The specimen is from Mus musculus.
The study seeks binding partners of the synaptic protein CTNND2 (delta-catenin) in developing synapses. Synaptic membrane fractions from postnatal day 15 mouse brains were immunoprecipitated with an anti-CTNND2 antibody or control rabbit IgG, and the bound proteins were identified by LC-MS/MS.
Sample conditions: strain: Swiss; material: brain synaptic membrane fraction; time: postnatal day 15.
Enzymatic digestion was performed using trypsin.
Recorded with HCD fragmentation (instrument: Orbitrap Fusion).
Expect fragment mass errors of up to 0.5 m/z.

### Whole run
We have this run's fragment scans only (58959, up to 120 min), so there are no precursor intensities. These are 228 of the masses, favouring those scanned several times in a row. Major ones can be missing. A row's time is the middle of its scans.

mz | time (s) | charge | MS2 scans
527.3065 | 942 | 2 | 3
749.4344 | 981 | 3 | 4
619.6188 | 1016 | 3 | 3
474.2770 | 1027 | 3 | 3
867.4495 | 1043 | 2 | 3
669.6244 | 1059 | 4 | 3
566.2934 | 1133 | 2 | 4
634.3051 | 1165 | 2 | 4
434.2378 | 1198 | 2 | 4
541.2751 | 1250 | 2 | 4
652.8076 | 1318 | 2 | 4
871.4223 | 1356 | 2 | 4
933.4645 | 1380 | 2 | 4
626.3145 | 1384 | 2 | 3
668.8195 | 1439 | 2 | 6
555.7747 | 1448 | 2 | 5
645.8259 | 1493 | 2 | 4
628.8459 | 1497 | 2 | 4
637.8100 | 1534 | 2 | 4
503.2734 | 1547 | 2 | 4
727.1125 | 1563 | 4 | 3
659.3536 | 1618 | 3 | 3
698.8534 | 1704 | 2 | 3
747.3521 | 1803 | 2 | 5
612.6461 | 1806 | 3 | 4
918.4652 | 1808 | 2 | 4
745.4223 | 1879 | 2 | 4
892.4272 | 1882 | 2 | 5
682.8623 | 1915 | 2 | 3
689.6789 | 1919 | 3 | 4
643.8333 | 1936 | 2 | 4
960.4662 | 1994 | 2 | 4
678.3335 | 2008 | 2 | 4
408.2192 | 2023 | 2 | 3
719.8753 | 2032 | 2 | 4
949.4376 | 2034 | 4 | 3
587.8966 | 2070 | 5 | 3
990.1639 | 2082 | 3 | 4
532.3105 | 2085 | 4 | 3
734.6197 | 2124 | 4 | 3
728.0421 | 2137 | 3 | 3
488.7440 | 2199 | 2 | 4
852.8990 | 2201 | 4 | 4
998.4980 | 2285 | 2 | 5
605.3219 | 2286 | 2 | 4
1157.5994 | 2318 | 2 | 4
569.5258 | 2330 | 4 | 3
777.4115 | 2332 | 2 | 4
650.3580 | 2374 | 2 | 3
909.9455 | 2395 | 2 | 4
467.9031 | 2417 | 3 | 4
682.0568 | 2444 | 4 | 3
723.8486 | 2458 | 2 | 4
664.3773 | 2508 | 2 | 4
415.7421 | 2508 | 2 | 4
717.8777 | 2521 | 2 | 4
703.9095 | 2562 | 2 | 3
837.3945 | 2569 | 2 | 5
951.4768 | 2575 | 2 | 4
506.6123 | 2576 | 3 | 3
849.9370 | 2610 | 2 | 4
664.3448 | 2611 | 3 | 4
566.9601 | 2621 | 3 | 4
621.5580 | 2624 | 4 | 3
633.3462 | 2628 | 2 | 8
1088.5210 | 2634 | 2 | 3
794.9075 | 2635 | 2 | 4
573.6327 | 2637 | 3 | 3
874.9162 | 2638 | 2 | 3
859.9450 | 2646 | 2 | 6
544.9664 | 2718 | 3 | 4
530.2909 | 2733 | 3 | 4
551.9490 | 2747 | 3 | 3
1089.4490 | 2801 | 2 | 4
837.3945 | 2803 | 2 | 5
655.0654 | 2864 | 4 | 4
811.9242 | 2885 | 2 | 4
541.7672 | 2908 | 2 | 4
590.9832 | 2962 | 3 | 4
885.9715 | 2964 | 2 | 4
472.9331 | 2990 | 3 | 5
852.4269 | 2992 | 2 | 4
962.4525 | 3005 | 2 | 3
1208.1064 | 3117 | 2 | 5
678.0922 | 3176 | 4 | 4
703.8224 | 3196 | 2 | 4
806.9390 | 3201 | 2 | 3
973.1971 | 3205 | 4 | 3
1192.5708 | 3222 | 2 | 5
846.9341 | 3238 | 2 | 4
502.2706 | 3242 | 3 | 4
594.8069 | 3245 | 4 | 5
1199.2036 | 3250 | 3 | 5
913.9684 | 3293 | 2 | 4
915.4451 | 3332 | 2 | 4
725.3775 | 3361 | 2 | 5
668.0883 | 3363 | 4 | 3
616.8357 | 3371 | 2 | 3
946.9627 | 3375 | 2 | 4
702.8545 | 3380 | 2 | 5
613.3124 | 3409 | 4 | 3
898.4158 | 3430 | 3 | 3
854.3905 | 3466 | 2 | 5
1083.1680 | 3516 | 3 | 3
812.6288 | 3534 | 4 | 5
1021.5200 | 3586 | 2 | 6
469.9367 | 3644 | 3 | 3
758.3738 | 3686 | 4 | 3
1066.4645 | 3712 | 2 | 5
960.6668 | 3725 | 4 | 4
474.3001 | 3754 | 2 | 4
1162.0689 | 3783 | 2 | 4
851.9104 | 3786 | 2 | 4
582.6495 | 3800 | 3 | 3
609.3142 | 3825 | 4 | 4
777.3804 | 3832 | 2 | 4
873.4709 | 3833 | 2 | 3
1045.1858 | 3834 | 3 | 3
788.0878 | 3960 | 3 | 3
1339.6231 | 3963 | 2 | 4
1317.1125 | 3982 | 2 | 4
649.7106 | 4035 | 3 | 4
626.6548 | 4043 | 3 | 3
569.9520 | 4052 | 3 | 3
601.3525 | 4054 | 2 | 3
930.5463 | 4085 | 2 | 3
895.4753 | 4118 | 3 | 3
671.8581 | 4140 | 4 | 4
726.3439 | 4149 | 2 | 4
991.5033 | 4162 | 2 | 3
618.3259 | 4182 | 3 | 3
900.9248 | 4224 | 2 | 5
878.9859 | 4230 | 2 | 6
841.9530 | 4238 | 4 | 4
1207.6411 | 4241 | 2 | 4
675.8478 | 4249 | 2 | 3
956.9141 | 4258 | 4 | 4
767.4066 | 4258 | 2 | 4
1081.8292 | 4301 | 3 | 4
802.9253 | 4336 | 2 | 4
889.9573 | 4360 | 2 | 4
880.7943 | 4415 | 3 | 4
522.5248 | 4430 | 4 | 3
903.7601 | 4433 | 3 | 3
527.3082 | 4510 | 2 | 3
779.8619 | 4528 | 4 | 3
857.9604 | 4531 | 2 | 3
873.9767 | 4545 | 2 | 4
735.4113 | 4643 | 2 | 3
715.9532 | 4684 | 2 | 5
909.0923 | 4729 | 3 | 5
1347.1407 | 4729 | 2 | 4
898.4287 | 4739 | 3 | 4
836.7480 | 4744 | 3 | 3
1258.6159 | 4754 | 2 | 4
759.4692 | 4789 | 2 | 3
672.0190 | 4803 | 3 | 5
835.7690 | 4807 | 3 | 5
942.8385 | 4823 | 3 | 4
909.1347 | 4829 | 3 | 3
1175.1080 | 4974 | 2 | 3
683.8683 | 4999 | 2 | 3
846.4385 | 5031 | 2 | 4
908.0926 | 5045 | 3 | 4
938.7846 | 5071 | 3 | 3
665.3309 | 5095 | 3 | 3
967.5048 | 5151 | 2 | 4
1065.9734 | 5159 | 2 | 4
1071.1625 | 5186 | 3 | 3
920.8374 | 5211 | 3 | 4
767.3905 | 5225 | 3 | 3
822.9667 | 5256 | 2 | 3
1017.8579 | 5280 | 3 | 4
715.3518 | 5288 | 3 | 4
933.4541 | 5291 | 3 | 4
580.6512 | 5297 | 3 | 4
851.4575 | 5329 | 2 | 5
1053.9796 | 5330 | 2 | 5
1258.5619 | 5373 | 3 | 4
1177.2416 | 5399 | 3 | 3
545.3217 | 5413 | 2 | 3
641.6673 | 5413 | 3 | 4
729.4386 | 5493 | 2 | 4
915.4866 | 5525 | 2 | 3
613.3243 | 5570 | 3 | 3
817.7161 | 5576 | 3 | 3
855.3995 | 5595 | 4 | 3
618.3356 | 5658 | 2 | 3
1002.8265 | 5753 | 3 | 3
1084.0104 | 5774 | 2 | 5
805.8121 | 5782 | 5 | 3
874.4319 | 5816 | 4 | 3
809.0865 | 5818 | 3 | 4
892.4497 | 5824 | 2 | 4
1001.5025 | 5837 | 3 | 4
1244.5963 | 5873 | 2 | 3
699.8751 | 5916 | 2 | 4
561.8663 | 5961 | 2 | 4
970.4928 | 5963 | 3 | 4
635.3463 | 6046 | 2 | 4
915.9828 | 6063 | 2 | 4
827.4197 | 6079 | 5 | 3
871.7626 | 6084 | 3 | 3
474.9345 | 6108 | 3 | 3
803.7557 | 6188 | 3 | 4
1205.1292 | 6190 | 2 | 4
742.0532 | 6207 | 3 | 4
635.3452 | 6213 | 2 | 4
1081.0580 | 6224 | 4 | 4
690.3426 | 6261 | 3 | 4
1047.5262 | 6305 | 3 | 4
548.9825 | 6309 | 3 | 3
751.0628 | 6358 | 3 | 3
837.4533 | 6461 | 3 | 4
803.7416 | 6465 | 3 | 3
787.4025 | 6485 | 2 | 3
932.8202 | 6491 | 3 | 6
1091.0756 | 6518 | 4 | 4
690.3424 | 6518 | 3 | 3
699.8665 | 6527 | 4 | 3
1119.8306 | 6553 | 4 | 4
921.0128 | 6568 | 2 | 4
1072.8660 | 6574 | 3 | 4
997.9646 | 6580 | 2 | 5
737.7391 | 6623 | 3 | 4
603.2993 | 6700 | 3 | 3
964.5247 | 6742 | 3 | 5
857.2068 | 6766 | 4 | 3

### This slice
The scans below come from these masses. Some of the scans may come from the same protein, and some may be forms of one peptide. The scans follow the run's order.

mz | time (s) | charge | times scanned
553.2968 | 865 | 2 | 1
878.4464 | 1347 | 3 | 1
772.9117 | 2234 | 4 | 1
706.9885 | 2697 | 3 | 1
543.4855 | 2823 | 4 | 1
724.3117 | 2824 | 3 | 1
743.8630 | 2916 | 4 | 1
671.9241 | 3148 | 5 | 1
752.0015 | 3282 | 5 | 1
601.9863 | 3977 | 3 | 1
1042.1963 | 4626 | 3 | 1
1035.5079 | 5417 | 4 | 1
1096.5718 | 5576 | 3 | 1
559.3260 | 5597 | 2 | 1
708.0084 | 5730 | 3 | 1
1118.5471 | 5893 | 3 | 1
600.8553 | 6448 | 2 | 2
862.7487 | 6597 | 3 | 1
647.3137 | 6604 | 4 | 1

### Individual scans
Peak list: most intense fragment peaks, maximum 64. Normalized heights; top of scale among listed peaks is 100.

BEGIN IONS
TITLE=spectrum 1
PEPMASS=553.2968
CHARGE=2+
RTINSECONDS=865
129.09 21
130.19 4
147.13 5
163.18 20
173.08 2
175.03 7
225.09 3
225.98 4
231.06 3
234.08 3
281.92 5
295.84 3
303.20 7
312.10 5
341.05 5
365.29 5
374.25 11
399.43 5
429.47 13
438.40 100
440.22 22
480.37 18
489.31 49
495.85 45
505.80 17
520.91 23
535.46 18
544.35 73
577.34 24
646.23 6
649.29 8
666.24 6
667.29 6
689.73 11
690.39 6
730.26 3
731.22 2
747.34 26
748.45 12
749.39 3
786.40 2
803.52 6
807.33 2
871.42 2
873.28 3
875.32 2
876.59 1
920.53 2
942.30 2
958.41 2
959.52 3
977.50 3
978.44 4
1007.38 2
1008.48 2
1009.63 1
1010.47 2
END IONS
Proposed peptide: DDKGIHHRK, confident, 99%
Assignments: 129.09 (y1-H2O); 147.13 (y1); 231.06 (b2); 303.20 (y2); 341.05 (b3-H2O); 374.25 (y6^2); 438.40 (y7^2); 440.22 (y3); 480.37 (b8^2); 495.85 (y8^2); 544.35 (p-H2O^2); 577.34 (y4); 649.29 (b6-NH3); 666.24 (b6); 690.39 (y5); 747.34 (y6); 748.45 (y6 iso1); 786.40 (b7-NH3); 959.52 (b8)

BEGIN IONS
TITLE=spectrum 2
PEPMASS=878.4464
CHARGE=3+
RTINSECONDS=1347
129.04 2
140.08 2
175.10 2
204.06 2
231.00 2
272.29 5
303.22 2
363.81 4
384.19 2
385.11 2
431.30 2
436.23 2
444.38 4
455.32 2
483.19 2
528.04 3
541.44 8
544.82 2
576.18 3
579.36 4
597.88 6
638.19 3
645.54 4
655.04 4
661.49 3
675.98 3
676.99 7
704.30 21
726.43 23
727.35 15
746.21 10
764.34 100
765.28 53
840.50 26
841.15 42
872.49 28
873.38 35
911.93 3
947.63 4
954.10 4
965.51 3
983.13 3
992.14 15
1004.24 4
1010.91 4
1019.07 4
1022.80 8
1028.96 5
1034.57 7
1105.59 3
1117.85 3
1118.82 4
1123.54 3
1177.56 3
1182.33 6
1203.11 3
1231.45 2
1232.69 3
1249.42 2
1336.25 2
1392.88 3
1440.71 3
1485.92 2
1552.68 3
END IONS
Proposed peptide: GDRQYNHPILSSATQTPTHEKPR, fairly confident, 90%
Assignments: 175.10 (y1); 272.29 (y2); 384.19 (y6^2); 436.23 (b7^2); 541.44 (b9^2); 675.98 (b12-H2O^2); 676.99 (y12^2); 726.43 (y19^3); 872.49 (p-H2O^3); 947.63 (y8-H2O); 965.51 (y8); 1117.85 (b20^2); 1552.68 (y14)

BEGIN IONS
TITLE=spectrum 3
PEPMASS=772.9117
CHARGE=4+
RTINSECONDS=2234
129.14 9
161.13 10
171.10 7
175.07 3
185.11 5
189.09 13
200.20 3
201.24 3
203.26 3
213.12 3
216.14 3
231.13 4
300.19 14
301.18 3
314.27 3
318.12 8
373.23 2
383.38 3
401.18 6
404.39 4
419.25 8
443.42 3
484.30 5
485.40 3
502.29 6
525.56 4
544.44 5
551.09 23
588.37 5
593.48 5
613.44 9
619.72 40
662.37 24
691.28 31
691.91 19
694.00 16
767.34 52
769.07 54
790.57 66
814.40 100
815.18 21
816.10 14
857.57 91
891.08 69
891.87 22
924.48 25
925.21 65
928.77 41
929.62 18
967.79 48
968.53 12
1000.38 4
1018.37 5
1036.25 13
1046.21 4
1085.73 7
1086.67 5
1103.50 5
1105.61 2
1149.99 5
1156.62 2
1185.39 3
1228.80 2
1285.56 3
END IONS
Proposed peptide: TSETTEAAQVSKPQGPTFKPPVPPRPQGR, confident, 99%
Assignments: 161.13 (a2); 171.10 (b2-H2O); 175.07 (y1); 189.09 (b2); 300.19 (b3-H2O); 318.12 (b3); 401.18 (b4-H2O); 404.39 (y7^2); 419.25 (b4); 551.09 (y10^2); 613.44 (y5); 619.72 (y17^3); 662.37 (y18^3); 691.28 (y19^3); 790.57 (y22^3); 814.40 (y23^3); 857.57 (b17^2); 891.08 (y25^3); 924.48 (y26^3); 928.77 (y17^2); 967.79 (y27^3); 1000.38 (b10-H2O); 1018.37 (b10); 1036.25 (y19^2); 1085.73 (y20^2); 1105.61 (b11); 1149.99 (y21^2); 1185.39 (y22^2); 1228.80 (y11)

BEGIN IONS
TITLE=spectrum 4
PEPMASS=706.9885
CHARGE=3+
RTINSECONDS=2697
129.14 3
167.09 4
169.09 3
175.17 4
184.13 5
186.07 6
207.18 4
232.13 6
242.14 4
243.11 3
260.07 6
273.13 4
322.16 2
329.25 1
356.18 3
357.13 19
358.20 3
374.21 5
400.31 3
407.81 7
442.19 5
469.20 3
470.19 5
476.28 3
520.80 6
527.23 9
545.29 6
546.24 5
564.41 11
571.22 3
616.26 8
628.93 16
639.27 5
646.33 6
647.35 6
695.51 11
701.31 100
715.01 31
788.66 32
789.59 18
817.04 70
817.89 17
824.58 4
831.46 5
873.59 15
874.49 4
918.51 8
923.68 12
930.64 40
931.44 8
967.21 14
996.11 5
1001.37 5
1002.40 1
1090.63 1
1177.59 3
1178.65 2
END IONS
Proposed peptide: QMNLGFGDESPEPEARGER, confident, 99%
Assignments: 175.17 (y1); 232.13 (a2); 242.14 (b2-H2O); 260.07 (b2); 356.18 (b3-H2O); 357.13 (b3-NH3); 358.20 (b3-NH3 iso1); 374.21 (b3); 407.81 (y7^2); 469.20 (b4-H2O); 470.19 (b4-NH3); 520.80 (y9^2); 527.23 (b5-NH3); 564.41 (y10^2); 571.22 (y5-NH3); 628.93 (y11^2); 701.31 (p-H2O^3); 715.01 (y13^2); 788.66 (y14^2); 817.04 (y15^2); 873.59 (y16^2); 930.64 (y17^2); 996.11 (y18^2)

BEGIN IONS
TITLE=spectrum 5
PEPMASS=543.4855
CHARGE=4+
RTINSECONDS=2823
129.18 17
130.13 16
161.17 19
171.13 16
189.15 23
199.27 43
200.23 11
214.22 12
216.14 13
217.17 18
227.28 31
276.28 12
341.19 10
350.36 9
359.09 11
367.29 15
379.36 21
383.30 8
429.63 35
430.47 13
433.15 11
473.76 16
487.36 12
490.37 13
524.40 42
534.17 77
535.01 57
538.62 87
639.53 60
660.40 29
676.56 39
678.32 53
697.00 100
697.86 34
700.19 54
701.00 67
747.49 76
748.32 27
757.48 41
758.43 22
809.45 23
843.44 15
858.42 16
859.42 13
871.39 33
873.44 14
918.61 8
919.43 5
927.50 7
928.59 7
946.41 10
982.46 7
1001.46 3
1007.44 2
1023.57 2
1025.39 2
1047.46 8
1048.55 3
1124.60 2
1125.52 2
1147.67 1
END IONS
Proposed peptide: TSEDNMTDMVTHMPDRYK, confident, 99%
Assignments: 129.18 (y1-H2O); 161.17 (a2); 171.13 (b2-H2O); 189.15 (b2); 217.17 (b4^2); 383.30 (y9^3); 433.15 (b4); 473.76 (y7^2); 524.40 (y8^2); 639.53 (y10^2); 660.40 (y5-H2O or b6-H2O); 678.32 (y5 or b6); 697.00 (y11^2); 747.49 (b13^2 or y12^2); 809.45 (y6); 918.61 (y15-H2O^2); 927.50 (y15^2); 946.41 (y7); 1025.39 (b9); 1047.46 (y8); 1048.55 (y8 iso1); 1124.60 (b10)

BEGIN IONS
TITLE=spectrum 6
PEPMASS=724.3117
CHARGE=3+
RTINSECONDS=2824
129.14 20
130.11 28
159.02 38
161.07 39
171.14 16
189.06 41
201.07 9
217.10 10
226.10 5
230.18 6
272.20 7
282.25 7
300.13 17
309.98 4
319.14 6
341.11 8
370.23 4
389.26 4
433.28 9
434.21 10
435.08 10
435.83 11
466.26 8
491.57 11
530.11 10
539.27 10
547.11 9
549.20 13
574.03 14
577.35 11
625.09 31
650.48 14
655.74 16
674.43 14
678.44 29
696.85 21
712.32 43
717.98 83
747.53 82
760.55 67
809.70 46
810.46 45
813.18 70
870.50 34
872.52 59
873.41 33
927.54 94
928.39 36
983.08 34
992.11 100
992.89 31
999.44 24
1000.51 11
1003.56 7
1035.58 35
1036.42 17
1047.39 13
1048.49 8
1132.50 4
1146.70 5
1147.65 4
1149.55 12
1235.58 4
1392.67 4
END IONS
Same neutral mass as scan 5, at another charge and at about the same time. Shared peaks include that scan's b2, b4, y6, y8, y11^2 and y15^2.
Proposed peptide: TSEDNMTDMVTHMPDRYK, confident, 99%
Assignments: 129.14 (y1-H2O); 130.11 (y1-NH3); 161.07 (a2); 171.14 (b2-H2O); 189.06 (b2); 300.13 (b3-H2O); 433.28 (b4); 466.26 (y3); 547.11 (b5); 574.03 (y9^2); 678.44 (y5 or b6); 696.85 (y11^2); 747.53 (y12^2 or b13^2); 809.70 (y6); 813.18 (y13^2); 927.54 (y15^2); 992.11 (y16^2); 1035.58 (y17^2); 1047.39 (y8); 1048.49 (y8 iso1); 1146.70 (y9); 1147.65 (y9 iso1); 1392.67 (y11)

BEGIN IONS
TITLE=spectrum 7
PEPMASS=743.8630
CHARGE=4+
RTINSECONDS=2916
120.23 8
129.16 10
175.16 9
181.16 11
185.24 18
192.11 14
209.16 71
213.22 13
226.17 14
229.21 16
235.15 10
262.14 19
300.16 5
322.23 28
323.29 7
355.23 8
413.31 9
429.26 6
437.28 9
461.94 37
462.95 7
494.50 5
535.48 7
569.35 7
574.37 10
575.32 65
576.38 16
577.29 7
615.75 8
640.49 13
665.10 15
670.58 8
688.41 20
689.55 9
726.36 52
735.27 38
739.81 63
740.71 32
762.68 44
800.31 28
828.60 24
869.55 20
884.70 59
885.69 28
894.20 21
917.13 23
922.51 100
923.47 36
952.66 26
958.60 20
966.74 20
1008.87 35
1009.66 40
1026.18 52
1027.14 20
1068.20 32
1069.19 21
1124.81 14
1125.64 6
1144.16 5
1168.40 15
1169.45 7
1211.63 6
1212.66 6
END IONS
Proposed peptide: AHLDNSSLGMSQPRPSPGAFPHLPSESR, confident, 99%
Assignments: 120.23 (imm F); 175.16 (y1); 181.16 (a2); 209.16 (b2); 262.14 (y2); 322.23 (b3); 413.31 (y7^2); 437.28 (b4); 461.94 (y8^2); 535.48 (y9^2); 575.32 (y5); 576.38 (y5 iso1); 688.41 (y6); 689.55 (y6 iso1); 762.68 (b22^3); 800.31 (b23^3); 884.70 (y25^3); 917.13 (b18^2); 922.51 (y8); 923.47 (y8 iso1); 952.66 (b19^2); 1026.18 (b20^2); 1068.20 (y20^2); 1124.81 (y21^2); 1168.40 (y22^2); 1211.63 (y23^2)

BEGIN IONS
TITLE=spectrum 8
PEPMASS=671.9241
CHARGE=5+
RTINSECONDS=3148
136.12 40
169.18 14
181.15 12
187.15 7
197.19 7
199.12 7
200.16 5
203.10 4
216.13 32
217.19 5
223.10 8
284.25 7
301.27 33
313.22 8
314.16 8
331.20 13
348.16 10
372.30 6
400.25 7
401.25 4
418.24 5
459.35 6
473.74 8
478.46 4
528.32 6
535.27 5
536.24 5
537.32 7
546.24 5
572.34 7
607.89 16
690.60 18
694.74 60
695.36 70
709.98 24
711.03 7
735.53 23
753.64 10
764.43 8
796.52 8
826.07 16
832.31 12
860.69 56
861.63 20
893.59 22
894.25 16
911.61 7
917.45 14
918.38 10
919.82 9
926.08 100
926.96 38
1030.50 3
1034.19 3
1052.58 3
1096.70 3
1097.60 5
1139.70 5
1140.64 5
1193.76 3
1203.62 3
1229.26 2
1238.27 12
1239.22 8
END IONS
Proposed peptide: SQDSYPVSPRPFSSPSMSPSHGMSIHSLAPGK, fairly confident, 90%
Assignments: 136.12 (imm Y); 199.12 (b2-NH3); 216.13 (b2); 284.25 (y3-NH3); 301.27 (y3); 313.22 (b3-H2O); 331.20 (b3); 372.30 (y4); 400.25 (b4-H2O); 418.24 (b4); 572.34 (y6); 607.89 (b11^2 or y18^3); 709.98 (y14^2); 753.64 (y15^2); 860.69 (b16^2 or y25^3); 893.59 (y26^3); 926.08 (b17^2 or y27^3); 1052.58 (b20-H2O^2); 1097.60 (y11)

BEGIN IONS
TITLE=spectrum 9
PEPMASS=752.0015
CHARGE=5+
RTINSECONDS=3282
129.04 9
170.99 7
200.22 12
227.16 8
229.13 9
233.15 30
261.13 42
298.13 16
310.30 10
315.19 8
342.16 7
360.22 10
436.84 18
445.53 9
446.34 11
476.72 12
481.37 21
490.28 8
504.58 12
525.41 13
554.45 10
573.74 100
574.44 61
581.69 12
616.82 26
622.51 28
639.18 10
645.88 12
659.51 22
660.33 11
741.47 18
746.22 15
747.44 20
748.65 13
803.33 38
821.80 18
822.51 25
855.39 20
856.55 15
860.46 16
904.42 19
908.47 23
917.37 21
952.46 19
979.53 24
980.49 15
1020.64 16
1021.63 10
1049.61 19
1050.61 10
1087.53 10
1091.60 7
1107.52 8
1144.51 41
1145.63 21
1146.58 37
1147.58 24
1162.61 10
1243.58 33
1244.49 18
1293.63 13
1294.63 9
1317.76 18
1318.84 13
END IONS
Proposed peptide: VPLPPTDTSAQADPEAPEKPDKVLLPPPPADKPAEK, fairly confident, 90%
Assignments: 129.04 (y1-H2O); 310.30 (b3); 476.72 (y9^2); 490.28 (b10^2); 525.41 (y10^2); 573.74 (y11^2); 803.33 (b8-H2O); 821.80 (y23^3); 855.39 (y8); 860.46 (y24^3); 908.47 (b9); 952.46 (y9); 979.53 (b10); 980.49 (b10 iso1); 1049.61 (y10); 1050.61 (y10 iso1); 1107.52 (b11); 1146.58 (y11); 1147.58 (y11 iso1); 1293.63 (b13); 1294.63 (b13 iso1)

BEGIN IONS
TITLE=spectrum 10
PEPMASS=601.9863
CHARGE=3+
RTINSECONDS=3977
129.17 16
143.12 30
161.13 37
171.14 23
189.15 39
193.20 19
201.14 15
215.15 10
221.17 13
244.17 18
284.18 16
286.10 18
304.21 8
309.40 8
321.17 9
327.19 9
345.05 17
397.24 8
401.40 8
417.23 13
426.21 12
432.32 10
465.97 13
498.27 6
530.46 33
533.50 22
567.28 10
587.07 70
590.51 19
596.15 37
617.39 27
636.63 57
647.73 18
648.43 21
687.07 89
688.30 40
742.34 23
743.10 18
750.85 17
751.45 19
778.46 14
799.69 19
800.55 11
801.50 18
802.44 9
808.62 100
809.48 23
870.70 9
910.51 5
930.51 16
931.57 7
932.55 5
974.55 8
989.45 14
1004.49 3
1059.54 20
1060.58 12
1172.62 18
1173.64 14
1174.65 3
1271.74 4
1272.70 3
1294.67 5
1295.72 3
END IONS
Proposed peptide: STDQTVLEELASIKNR, confident, 99%
Assignments: 161.13 (a2); 171.14 (b2-H2O); 189.15 (b2); 286.10 (b3-H2O); 304.21 (b3); 309.40 (y5^2); 345.05 (y6^2); 401.40 (y7^2); 417.23 (y3); 432.32 (b4); 465.97 (y8^2); 530.46 (y4 or y9^2); 587.07 (y10^2); 596.15 (p-H2O^3); 617.39 (y5); 636.63 (y11^2); 687.07 (y12^2); 750.85 (y13^2); 801.50 (y7); 802.44 (y7 iso1); 808.62 (y14^2); 930.51 (y8); 931.57 (y8 iso1); 1059.54 (y9); 1060.58 (y9 iso1); 1172.62 (y10); 1173.64 (y10 iso1); 1271.74 (y11); 1272.70 (y11 iso1)

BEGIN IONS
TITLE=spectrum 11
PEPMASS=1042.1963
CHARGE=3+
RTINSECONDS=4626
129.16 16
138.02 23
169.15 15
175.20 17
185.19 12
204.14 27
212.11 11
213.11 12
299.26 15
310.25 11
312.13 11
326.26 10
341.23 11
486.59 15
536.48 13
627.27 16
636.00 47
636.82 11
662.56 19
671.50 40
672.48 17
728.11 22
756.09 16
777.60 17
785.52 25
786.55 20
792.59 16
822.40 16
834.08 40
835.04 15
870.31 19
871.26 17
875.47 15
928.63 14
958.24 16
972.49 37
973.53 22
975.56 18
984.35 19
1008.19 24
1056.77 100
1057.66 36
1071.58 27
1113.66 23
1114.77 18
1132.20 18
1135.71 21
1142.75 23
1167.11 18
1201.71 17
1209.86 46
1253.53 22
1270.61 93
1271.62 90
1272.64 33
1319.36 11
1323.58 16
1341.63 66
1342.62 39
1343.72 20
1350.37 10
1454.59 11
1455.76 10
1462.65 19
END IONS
Proposed peptide: LVQSTDGYAGHVIIETVAPNSPAAMADLQR, fairly confident, 90%
Assignments: 175.20 (y1); 185.19 (a2); 213.11 (b2); 341.23 (b3); 627.27 (b6-NH3); 636.00 (y12^2); 671.50 (b13^2 or y13^2); 728.11 (b14^2); 792.59 (b15^2); 834.08 (b16-H2O^2); 875.47 (y8); 972.49 (y9); 973.53 (y9 iso1); 1270.61 (y12); 1271.62 (y12 iso1); 1323.58 (b13-H2O or y13-H2O); 1341.63 (y13 or b13); 1454.59 (b14); 1455.76 (b14 iso1)

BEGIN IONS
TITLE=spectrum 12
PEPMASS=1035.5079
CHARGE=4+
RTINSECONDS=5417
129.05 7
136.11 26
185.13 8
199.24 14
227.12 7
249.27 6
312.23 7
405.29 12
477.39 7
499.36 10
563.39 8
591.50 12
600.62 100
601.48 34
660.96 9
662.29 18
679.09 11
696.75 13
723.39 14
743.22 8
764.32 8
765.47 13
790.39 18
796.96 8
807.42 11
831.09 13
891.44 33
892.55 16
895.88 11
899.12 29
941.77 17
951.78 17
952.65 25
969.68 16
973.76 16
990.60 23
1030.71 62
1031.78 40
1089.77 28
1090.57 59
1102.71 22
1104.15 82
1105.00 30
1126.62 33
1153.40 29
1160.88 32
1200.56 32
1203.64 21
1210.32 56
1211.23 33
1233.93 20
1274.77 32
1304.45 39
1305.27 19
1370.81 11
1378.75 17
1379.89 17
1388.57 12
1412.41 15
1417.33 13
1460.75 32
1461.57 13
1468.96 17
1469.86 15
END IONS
Proposed peptide: KGHITGLTGVMEFREDSSNPYVQFEILGTTYSETFGK, fairly confident, 90%
Assignments: 129.05 (y1-H2O); 136.11 (imm Y); 227.12 (y4^2); 563.39 (y5-H2O); 723.39 (y13^2); 764.32 (b14^2); 790.39 (b8-H2O); 796.96 (y14^2); 807.42 (b22^3); 899.12 (b24^3); 973.76 (b18^2); 1030.71 (b19^2); 1090.57 (y10); 1160.88 (b21^2); 1203.64 (y11); 1210.32 (b22^2); 1412.41 (b25^2); 1468.96 (b26^2)

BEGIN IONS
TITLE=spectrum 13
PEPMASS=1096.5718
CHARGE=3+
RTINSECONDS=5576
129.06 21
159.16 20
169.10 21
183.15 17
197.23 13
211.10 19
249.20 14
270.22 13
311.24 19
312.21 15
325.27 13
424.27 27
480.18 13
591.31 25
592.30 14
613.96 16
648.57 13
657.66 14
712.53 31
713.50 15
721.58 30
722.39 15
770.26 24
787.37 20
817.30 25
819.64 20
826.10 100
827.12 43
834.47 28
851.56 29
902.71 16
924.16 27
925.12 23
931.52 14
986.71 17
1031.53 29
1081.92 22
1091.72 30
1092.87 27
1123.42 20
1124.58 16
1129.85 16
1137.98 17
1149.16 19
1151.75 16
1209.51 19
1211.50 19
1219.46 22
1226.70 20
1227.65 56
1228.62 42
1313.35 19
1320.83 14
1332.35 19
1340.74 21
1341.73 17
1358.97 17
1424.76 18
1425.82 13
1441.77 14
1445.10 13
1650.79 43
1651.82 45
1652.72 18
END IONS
Proposed peptide: QSPVKTPIPMSFQPVPGGVLPEALDTSHGTSI, fairly confident, 90%
Assignments: 657.66 (b12^2); 721.58 (b13^2); 770.26 (b14^2); 817.30 (y8 or y17-H2O^2); 819.64 (b15^2); 826.10 (y17^2); 834.47 (b8-NH3); 851.56 (b8); 924.16 (y19^2); 931.52 (b9-NH3); 1031.53 (b20^2); 1219.46 (y24^2); 1227.65 (y12); 1228.62 (y12 iso1); 1340.74 (y13); 1341.73 (y13 iso1); 1424.76 (b13-NH3); 1425.82 (b13-NH3 iso1); 1441.77 (b13); 1650.79 (y17); 1651.82 (y17 iso1)

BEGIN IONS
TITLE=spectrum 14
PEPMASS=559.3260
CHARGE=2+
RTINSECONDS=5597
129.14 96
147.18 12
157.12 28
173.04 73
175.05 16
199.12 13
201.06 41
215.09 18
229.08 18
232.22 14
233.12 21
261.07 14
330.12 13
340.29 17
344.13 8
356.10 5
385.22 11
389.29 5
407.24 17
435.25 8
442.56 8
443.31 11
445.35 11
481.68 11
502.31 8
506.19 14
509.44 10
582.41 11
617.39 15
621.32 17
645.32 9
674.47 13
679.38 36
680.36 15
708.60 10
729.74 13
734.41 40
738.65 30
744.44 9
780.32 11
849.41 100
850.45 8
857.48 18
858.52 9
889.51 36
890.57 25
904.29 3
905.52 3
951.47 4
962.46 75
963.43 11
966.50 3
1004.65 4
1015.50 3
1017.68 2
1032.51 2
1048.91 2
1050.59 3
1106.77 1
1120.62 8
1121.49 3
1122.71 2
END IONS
Proposed peptide: LFQRALQNK, fairly confident, 90%
Assignments: 129.14 (y1-H2O); 147.18 (y1); 233.12 (a2); 261.07 (y2 or b2); 502.31 (y4); 857.48 (y7 or b7); 1004.65 (y8)

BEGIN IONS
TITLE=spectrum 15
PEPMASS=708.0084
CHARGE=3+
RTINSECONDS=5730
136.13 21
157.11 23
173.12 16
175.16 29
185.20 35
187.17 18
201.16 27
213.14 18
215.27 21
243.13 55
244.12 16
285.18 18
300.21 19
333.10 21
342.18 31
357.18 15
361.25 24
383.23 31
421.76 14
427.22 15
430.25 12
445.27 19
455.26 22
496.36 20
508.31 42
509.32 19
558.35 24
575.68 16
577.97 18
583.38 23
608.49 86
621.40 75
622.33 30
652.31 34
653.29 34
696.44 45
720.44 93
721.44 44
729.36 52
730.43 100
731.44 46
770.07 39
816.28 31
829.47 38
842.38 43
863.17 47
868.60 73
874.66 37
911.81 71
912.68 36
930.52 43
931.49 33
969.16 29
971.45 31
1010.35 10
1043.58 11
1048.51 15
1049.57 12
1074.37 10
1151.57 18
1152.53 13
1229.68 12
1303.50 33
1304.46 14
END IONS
Proposed peptide: HFIDSELECNDVVLFWR, confident, 99%
Assignments: 157.11 (y1-H2O); 175.16 (y1); 285.18 (b2); 361.25 (y2); 421.76 (b7^2); 508.31 (y3); 509.32 (y3 iso1); 621.40 (y4); 622.33 (y4 iso1); 652.31 (b11^2); 720.44 (y5); 721.44 (y5 iso1); 729.36 (b6); 842.38 (b7); 863.17 (y14^2); 971.45 (b8); 1048.51 (y8); 1049.57 (y8 iso1); 1074.37 (b9); 1151.57 (y9); 1152.53 (y9 iso1); 1303.50 (b11); 1304.46 (b11 iso1)

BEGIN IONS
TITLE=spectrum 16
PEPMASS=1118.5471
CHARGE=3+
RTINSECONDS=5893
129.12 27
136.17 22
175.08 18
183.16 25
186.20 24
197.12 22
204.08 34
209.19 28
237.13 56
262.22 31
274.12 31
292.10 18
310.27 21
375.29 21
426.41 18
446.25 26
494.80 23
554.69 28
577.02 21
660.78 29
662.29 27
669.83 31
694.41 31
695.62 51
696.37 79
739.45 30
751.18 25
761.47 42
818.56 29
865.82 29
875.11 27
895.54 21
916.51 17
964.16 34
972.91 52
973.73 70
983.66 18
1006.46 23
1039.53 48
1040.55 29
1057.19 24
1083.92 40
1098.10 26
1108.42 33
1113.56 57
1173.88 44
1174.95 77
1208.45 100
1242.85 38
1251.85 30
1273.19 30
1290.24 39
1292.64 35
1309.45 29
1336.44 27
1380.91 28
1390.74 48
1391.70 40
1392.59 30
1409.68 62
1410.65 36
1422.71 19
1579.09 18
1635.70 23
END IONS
Proposed peptide: HVPASAVVSSAMNSAPVLGTSPSS[Phospho]PTFTFALSR, fairly confident, 90%
Assignments: 175.08 (y1); 209.19 (a2); 237.13 (b2); 262.22 (y2); 375.29 (y3); 446.25 (y4); 662.29 (b7); 669.83 (b14^2); 694.41 (y6); 739.45 (y13^2); 761.47 (b8); 818.56 (y15^2); 875.11 (y16^2); 972.91 (y18^2); 1006.46 (b11); 1039.53 (y9); 1040.55 (y9 iso1); 1174.95 (y22^2); 1208.45 (b26-H3PO4^2); 1292.64 (y12-H3PO4); 1390.74 (y12); 1391.70 (y12 iso1); 1409.68 (b15); 1410.65 (b15 iso1); 1422.71 (y28-H2O^2); 1635.70 (y15)

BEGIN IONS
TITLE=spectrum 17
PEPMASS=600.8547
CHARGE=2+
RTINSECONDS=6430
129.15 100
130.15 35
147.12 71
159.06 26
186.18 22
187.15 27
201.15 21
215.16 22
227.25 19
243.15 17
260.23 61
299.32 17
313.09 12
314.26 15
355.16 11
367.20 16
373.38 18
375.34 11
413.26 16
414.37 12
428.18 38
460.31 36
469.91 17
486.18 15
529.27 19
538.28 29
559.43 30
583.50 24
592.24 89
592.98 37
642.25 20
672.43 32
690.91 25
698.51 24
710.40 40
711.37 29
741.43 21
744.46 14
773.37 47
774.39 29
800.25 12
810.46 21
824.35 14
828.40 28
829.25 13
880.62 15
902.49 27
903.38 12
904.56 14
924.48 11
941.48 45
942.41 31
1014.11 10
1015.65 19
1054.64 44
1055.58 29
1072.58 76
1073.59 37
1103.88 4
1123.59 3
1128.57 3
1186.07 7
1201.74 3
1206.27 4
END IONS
Proposed peptide: GAIVGMIVAEIK, leaning, 75%
Assignments: 129.15 (b2); 147.12 (y1); 243.15 (y2-NH3); 260.23 (y2); 460.31 (y4); 529.27 (b6); 559.43 (y5); 592.24 (p-H2O^2); 642.25 (b7); 672.43 (y6); 741.43 (b8); 941.48 (b10); 942.41 (b10 iso1); 1054.64 (b11); 1055.58 (b11 iso1); 1072.58 (y10); 1073.59 (y10 iso1)

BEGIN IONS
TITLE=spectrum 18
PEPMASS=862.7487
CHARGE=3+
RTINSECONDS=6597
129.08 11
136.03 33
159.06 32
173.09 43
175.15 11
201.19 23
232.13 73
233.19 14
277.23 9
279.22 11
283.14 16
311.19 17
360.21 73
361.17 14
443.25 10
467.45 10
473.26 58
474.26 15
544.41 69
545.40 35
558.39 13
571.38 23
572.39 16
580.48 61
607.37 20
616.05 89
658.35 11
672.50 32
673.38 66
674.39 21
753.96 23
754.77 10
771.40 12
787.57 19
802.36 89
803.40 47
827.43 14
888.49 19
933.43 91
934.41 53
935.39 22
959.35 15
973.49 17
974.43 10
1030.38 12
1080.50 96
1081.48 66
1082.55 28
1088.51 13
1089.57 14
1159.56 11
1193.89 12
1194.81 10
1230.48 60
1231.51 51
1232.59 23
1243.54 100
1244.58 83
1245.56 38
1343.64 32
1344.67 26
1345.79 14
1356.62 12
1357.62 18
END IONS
Proposed peptide: SISDKQQWDAAIYFMEEALQGR, confident, 99%
Assignments: 136.03 (imm Y); 159.06 (imm W); 173.09 (a2); 175.15 (y1); 201.19 (b2); 232.13 (y2); 360.21 (y3); 361.17 (y3 iso1); 467.45 (y8^2); 473.26 (y4); 474.26 (y4 iso1); 544.41 (y5); 580.48 (b10^2); 616.05 (b11^2); 672.50 (b12^2); 673.38 (y6); 674.39 (y6 iso1); 753.96 (b13^2); 802.36 (y7); 803.40 (y7 iso1); 827.43 (b14^2); 933.43 (y8); 934.41 (y8 iso1); 973.49 (b8); 974.43 (b8 iso1); 1080.50 (y9); 1081.48 (y9 iso1); 1088.51 (b9); 1159.56 (b10); 1193.89 (y20^2); 1230.48 (b11); 1231.51 (b11 iso1); 1243.54 (y10); 1244.58 (y10 iso1); 1343.64 (b12); 1344.67 (b12 iso1); 1356.62 (y11)

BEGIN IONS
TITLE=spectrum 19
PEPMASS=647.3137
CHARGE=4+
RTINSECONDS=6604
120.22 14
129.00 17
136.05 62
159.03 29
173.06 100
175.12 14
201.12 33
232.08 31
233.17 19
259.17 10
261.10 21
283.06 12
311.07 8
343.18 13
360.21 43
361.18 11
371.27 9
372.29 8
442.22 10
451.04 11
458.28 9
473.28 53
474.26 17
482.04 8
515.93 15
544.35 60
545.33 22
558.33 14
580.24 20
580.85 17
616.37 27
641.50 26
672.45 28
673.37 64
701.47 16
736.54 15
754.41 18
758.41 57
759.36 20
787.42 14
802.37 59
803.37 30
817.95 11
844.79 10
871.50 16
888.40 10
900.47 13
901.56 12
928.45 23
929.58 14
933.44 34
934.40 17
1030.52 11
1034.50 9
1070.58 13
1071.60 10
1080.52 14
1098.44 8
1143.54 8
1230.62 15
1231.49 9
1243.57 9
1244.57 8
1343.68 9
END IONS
The same neutral mass as scan 18, in a different charge state and at about the same time. The peaks in common include that scan's y3, y4, y5, y6, y7, y8, y9 and y10.
Proposed peptide: SISDKQQWDAAIYFMEEALQGR, confident, 99%
Assignments: 120.22 (imm F); 136.05 (imm Y); 159.03 (imm W); 173.06 (a2); 175.12 (y1); 201.12 (b2); 232.08 (y2); 343.18 (y3-NH3); 360.21 (y3); 361.18 (y3 iso1); 473.28 (y4); 474.26 (y4 iso1); 544.35 (y5); 545.33 (y5 iso1); 580.24 (b10^2); 672.45 (b12^2); 673.37 (y6); 787.42 (b7); 802.37 (y7); 803.37 (y7 iso1); 900.47 (y15^2); 933.44 (y8); 934.40 (y8 iso1); 1070.58 (b9-H2O); 1071.60 (b9-H2O iso1); 1080.52 (y9); 1230.62 (b11); 1231.49 (b11 iso1); 1243.57 (y10); 1244.57 (y10 iso1); 1343.68 (b12)

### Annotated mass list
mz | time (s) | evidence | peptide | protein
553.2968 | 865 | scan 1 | DDKGIHHRK | Opa1
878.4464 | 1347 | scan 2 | GDRQYNHPILSSATQTPTHEKPR | Shisa6
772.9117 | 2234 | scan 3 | TSETTEAAQVSKPQGPTFKPPVPPRPQGR | Pdzd8
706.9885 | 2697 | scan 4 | QMNLGFGDESPEPEARGER | Arhgap23
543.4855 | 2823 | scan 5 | TSEDNMTDMVTHMPDRYK | Arhgap23
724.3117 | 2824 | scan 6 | TSEDNMTDMVTHMPDRYK | Arhgap23
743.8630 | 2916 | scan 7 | AHLDNSSLGMSQPRPSPGAFPHLPSESR | Arhgap23
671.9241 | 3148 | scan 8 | SQDSYPVSPRPFSSPSMSPSHGMSIHSLAPGK | Ranbp9
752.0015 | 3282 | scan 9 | VPLPPTDTSAQADPEAPEKPDKVLLPPPPADKPAEK | Pdzd8
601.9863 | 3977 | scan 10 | STDQTVLEELASIKNR | Ranbp9
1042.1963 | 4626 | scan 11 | LVQSTDGYAGHVIIETVAPNSPAAMADLQR | Pdzd8
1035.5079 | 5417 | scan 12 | KGHITGLTGVMEFREDSSNPYVQFEILGTTYSETFGK | Grid1
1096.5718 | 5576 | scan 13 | QSPVKTPIPMSFQPVPGGVLPEALDTSHGTSI | Grid1
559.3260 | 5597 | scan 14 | LFQRALQNK | Dync2h1
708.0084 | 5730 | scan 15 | HFIDSELECNDVVLFWR | Opa1
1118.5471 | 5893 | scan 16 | HVPASAVVSSAMNSAPVLGTSPSS[Phospho]PTFTFALSR | Arhgap23
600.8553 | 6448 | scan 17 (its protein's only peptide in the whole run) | GAIVGMIVAEIK (uncertain) | Naa60, if the peptide is right (rests on one peptide)
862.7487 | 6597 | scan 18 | SISDKQQWDAAIYFMEEALQGR | Opa1
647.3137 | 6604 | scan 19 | SISDKQQWDAAIYFMEEALQGR | Opa1

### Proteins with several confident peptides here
- Scans 1, 15, 18 and 19: 3 peptides of Dynamin-like GTPase OPA1, mitochondrial (Opa1, P58281). These scans cover residues 251-259, 734-755 and 866-882 of its 960 residues.
- Scans 3, 9 and 11: 3 peptides of PDZ domain-containing protein 8 (Pdzd8, B9EJ80). These scans cover residues 382-411 and 563-627 of its 1147 residues.
- Scans 4, 5, 6, 7 and 16: 4 peptides of Rho GTPase-activating protein 23 (Arhgap23, Q69ZH9). These scans cover residues 238-265, 506-524, 559-591 and 1063-1080 of its 1483 residues.
- Scans 8 and 10: 2 peptides of Ran-binding protein 9 (Ranbp9, P69566). These scans cover residues 317-332 and 395-426 of its 653 residues.
- Scans 12 and 13: 2 peptides of Glutamate receptor ionotropic, delta-1 (Grid1, Q61627). These scans cover residues 371-407 and 978-1009 of its 1009 residues.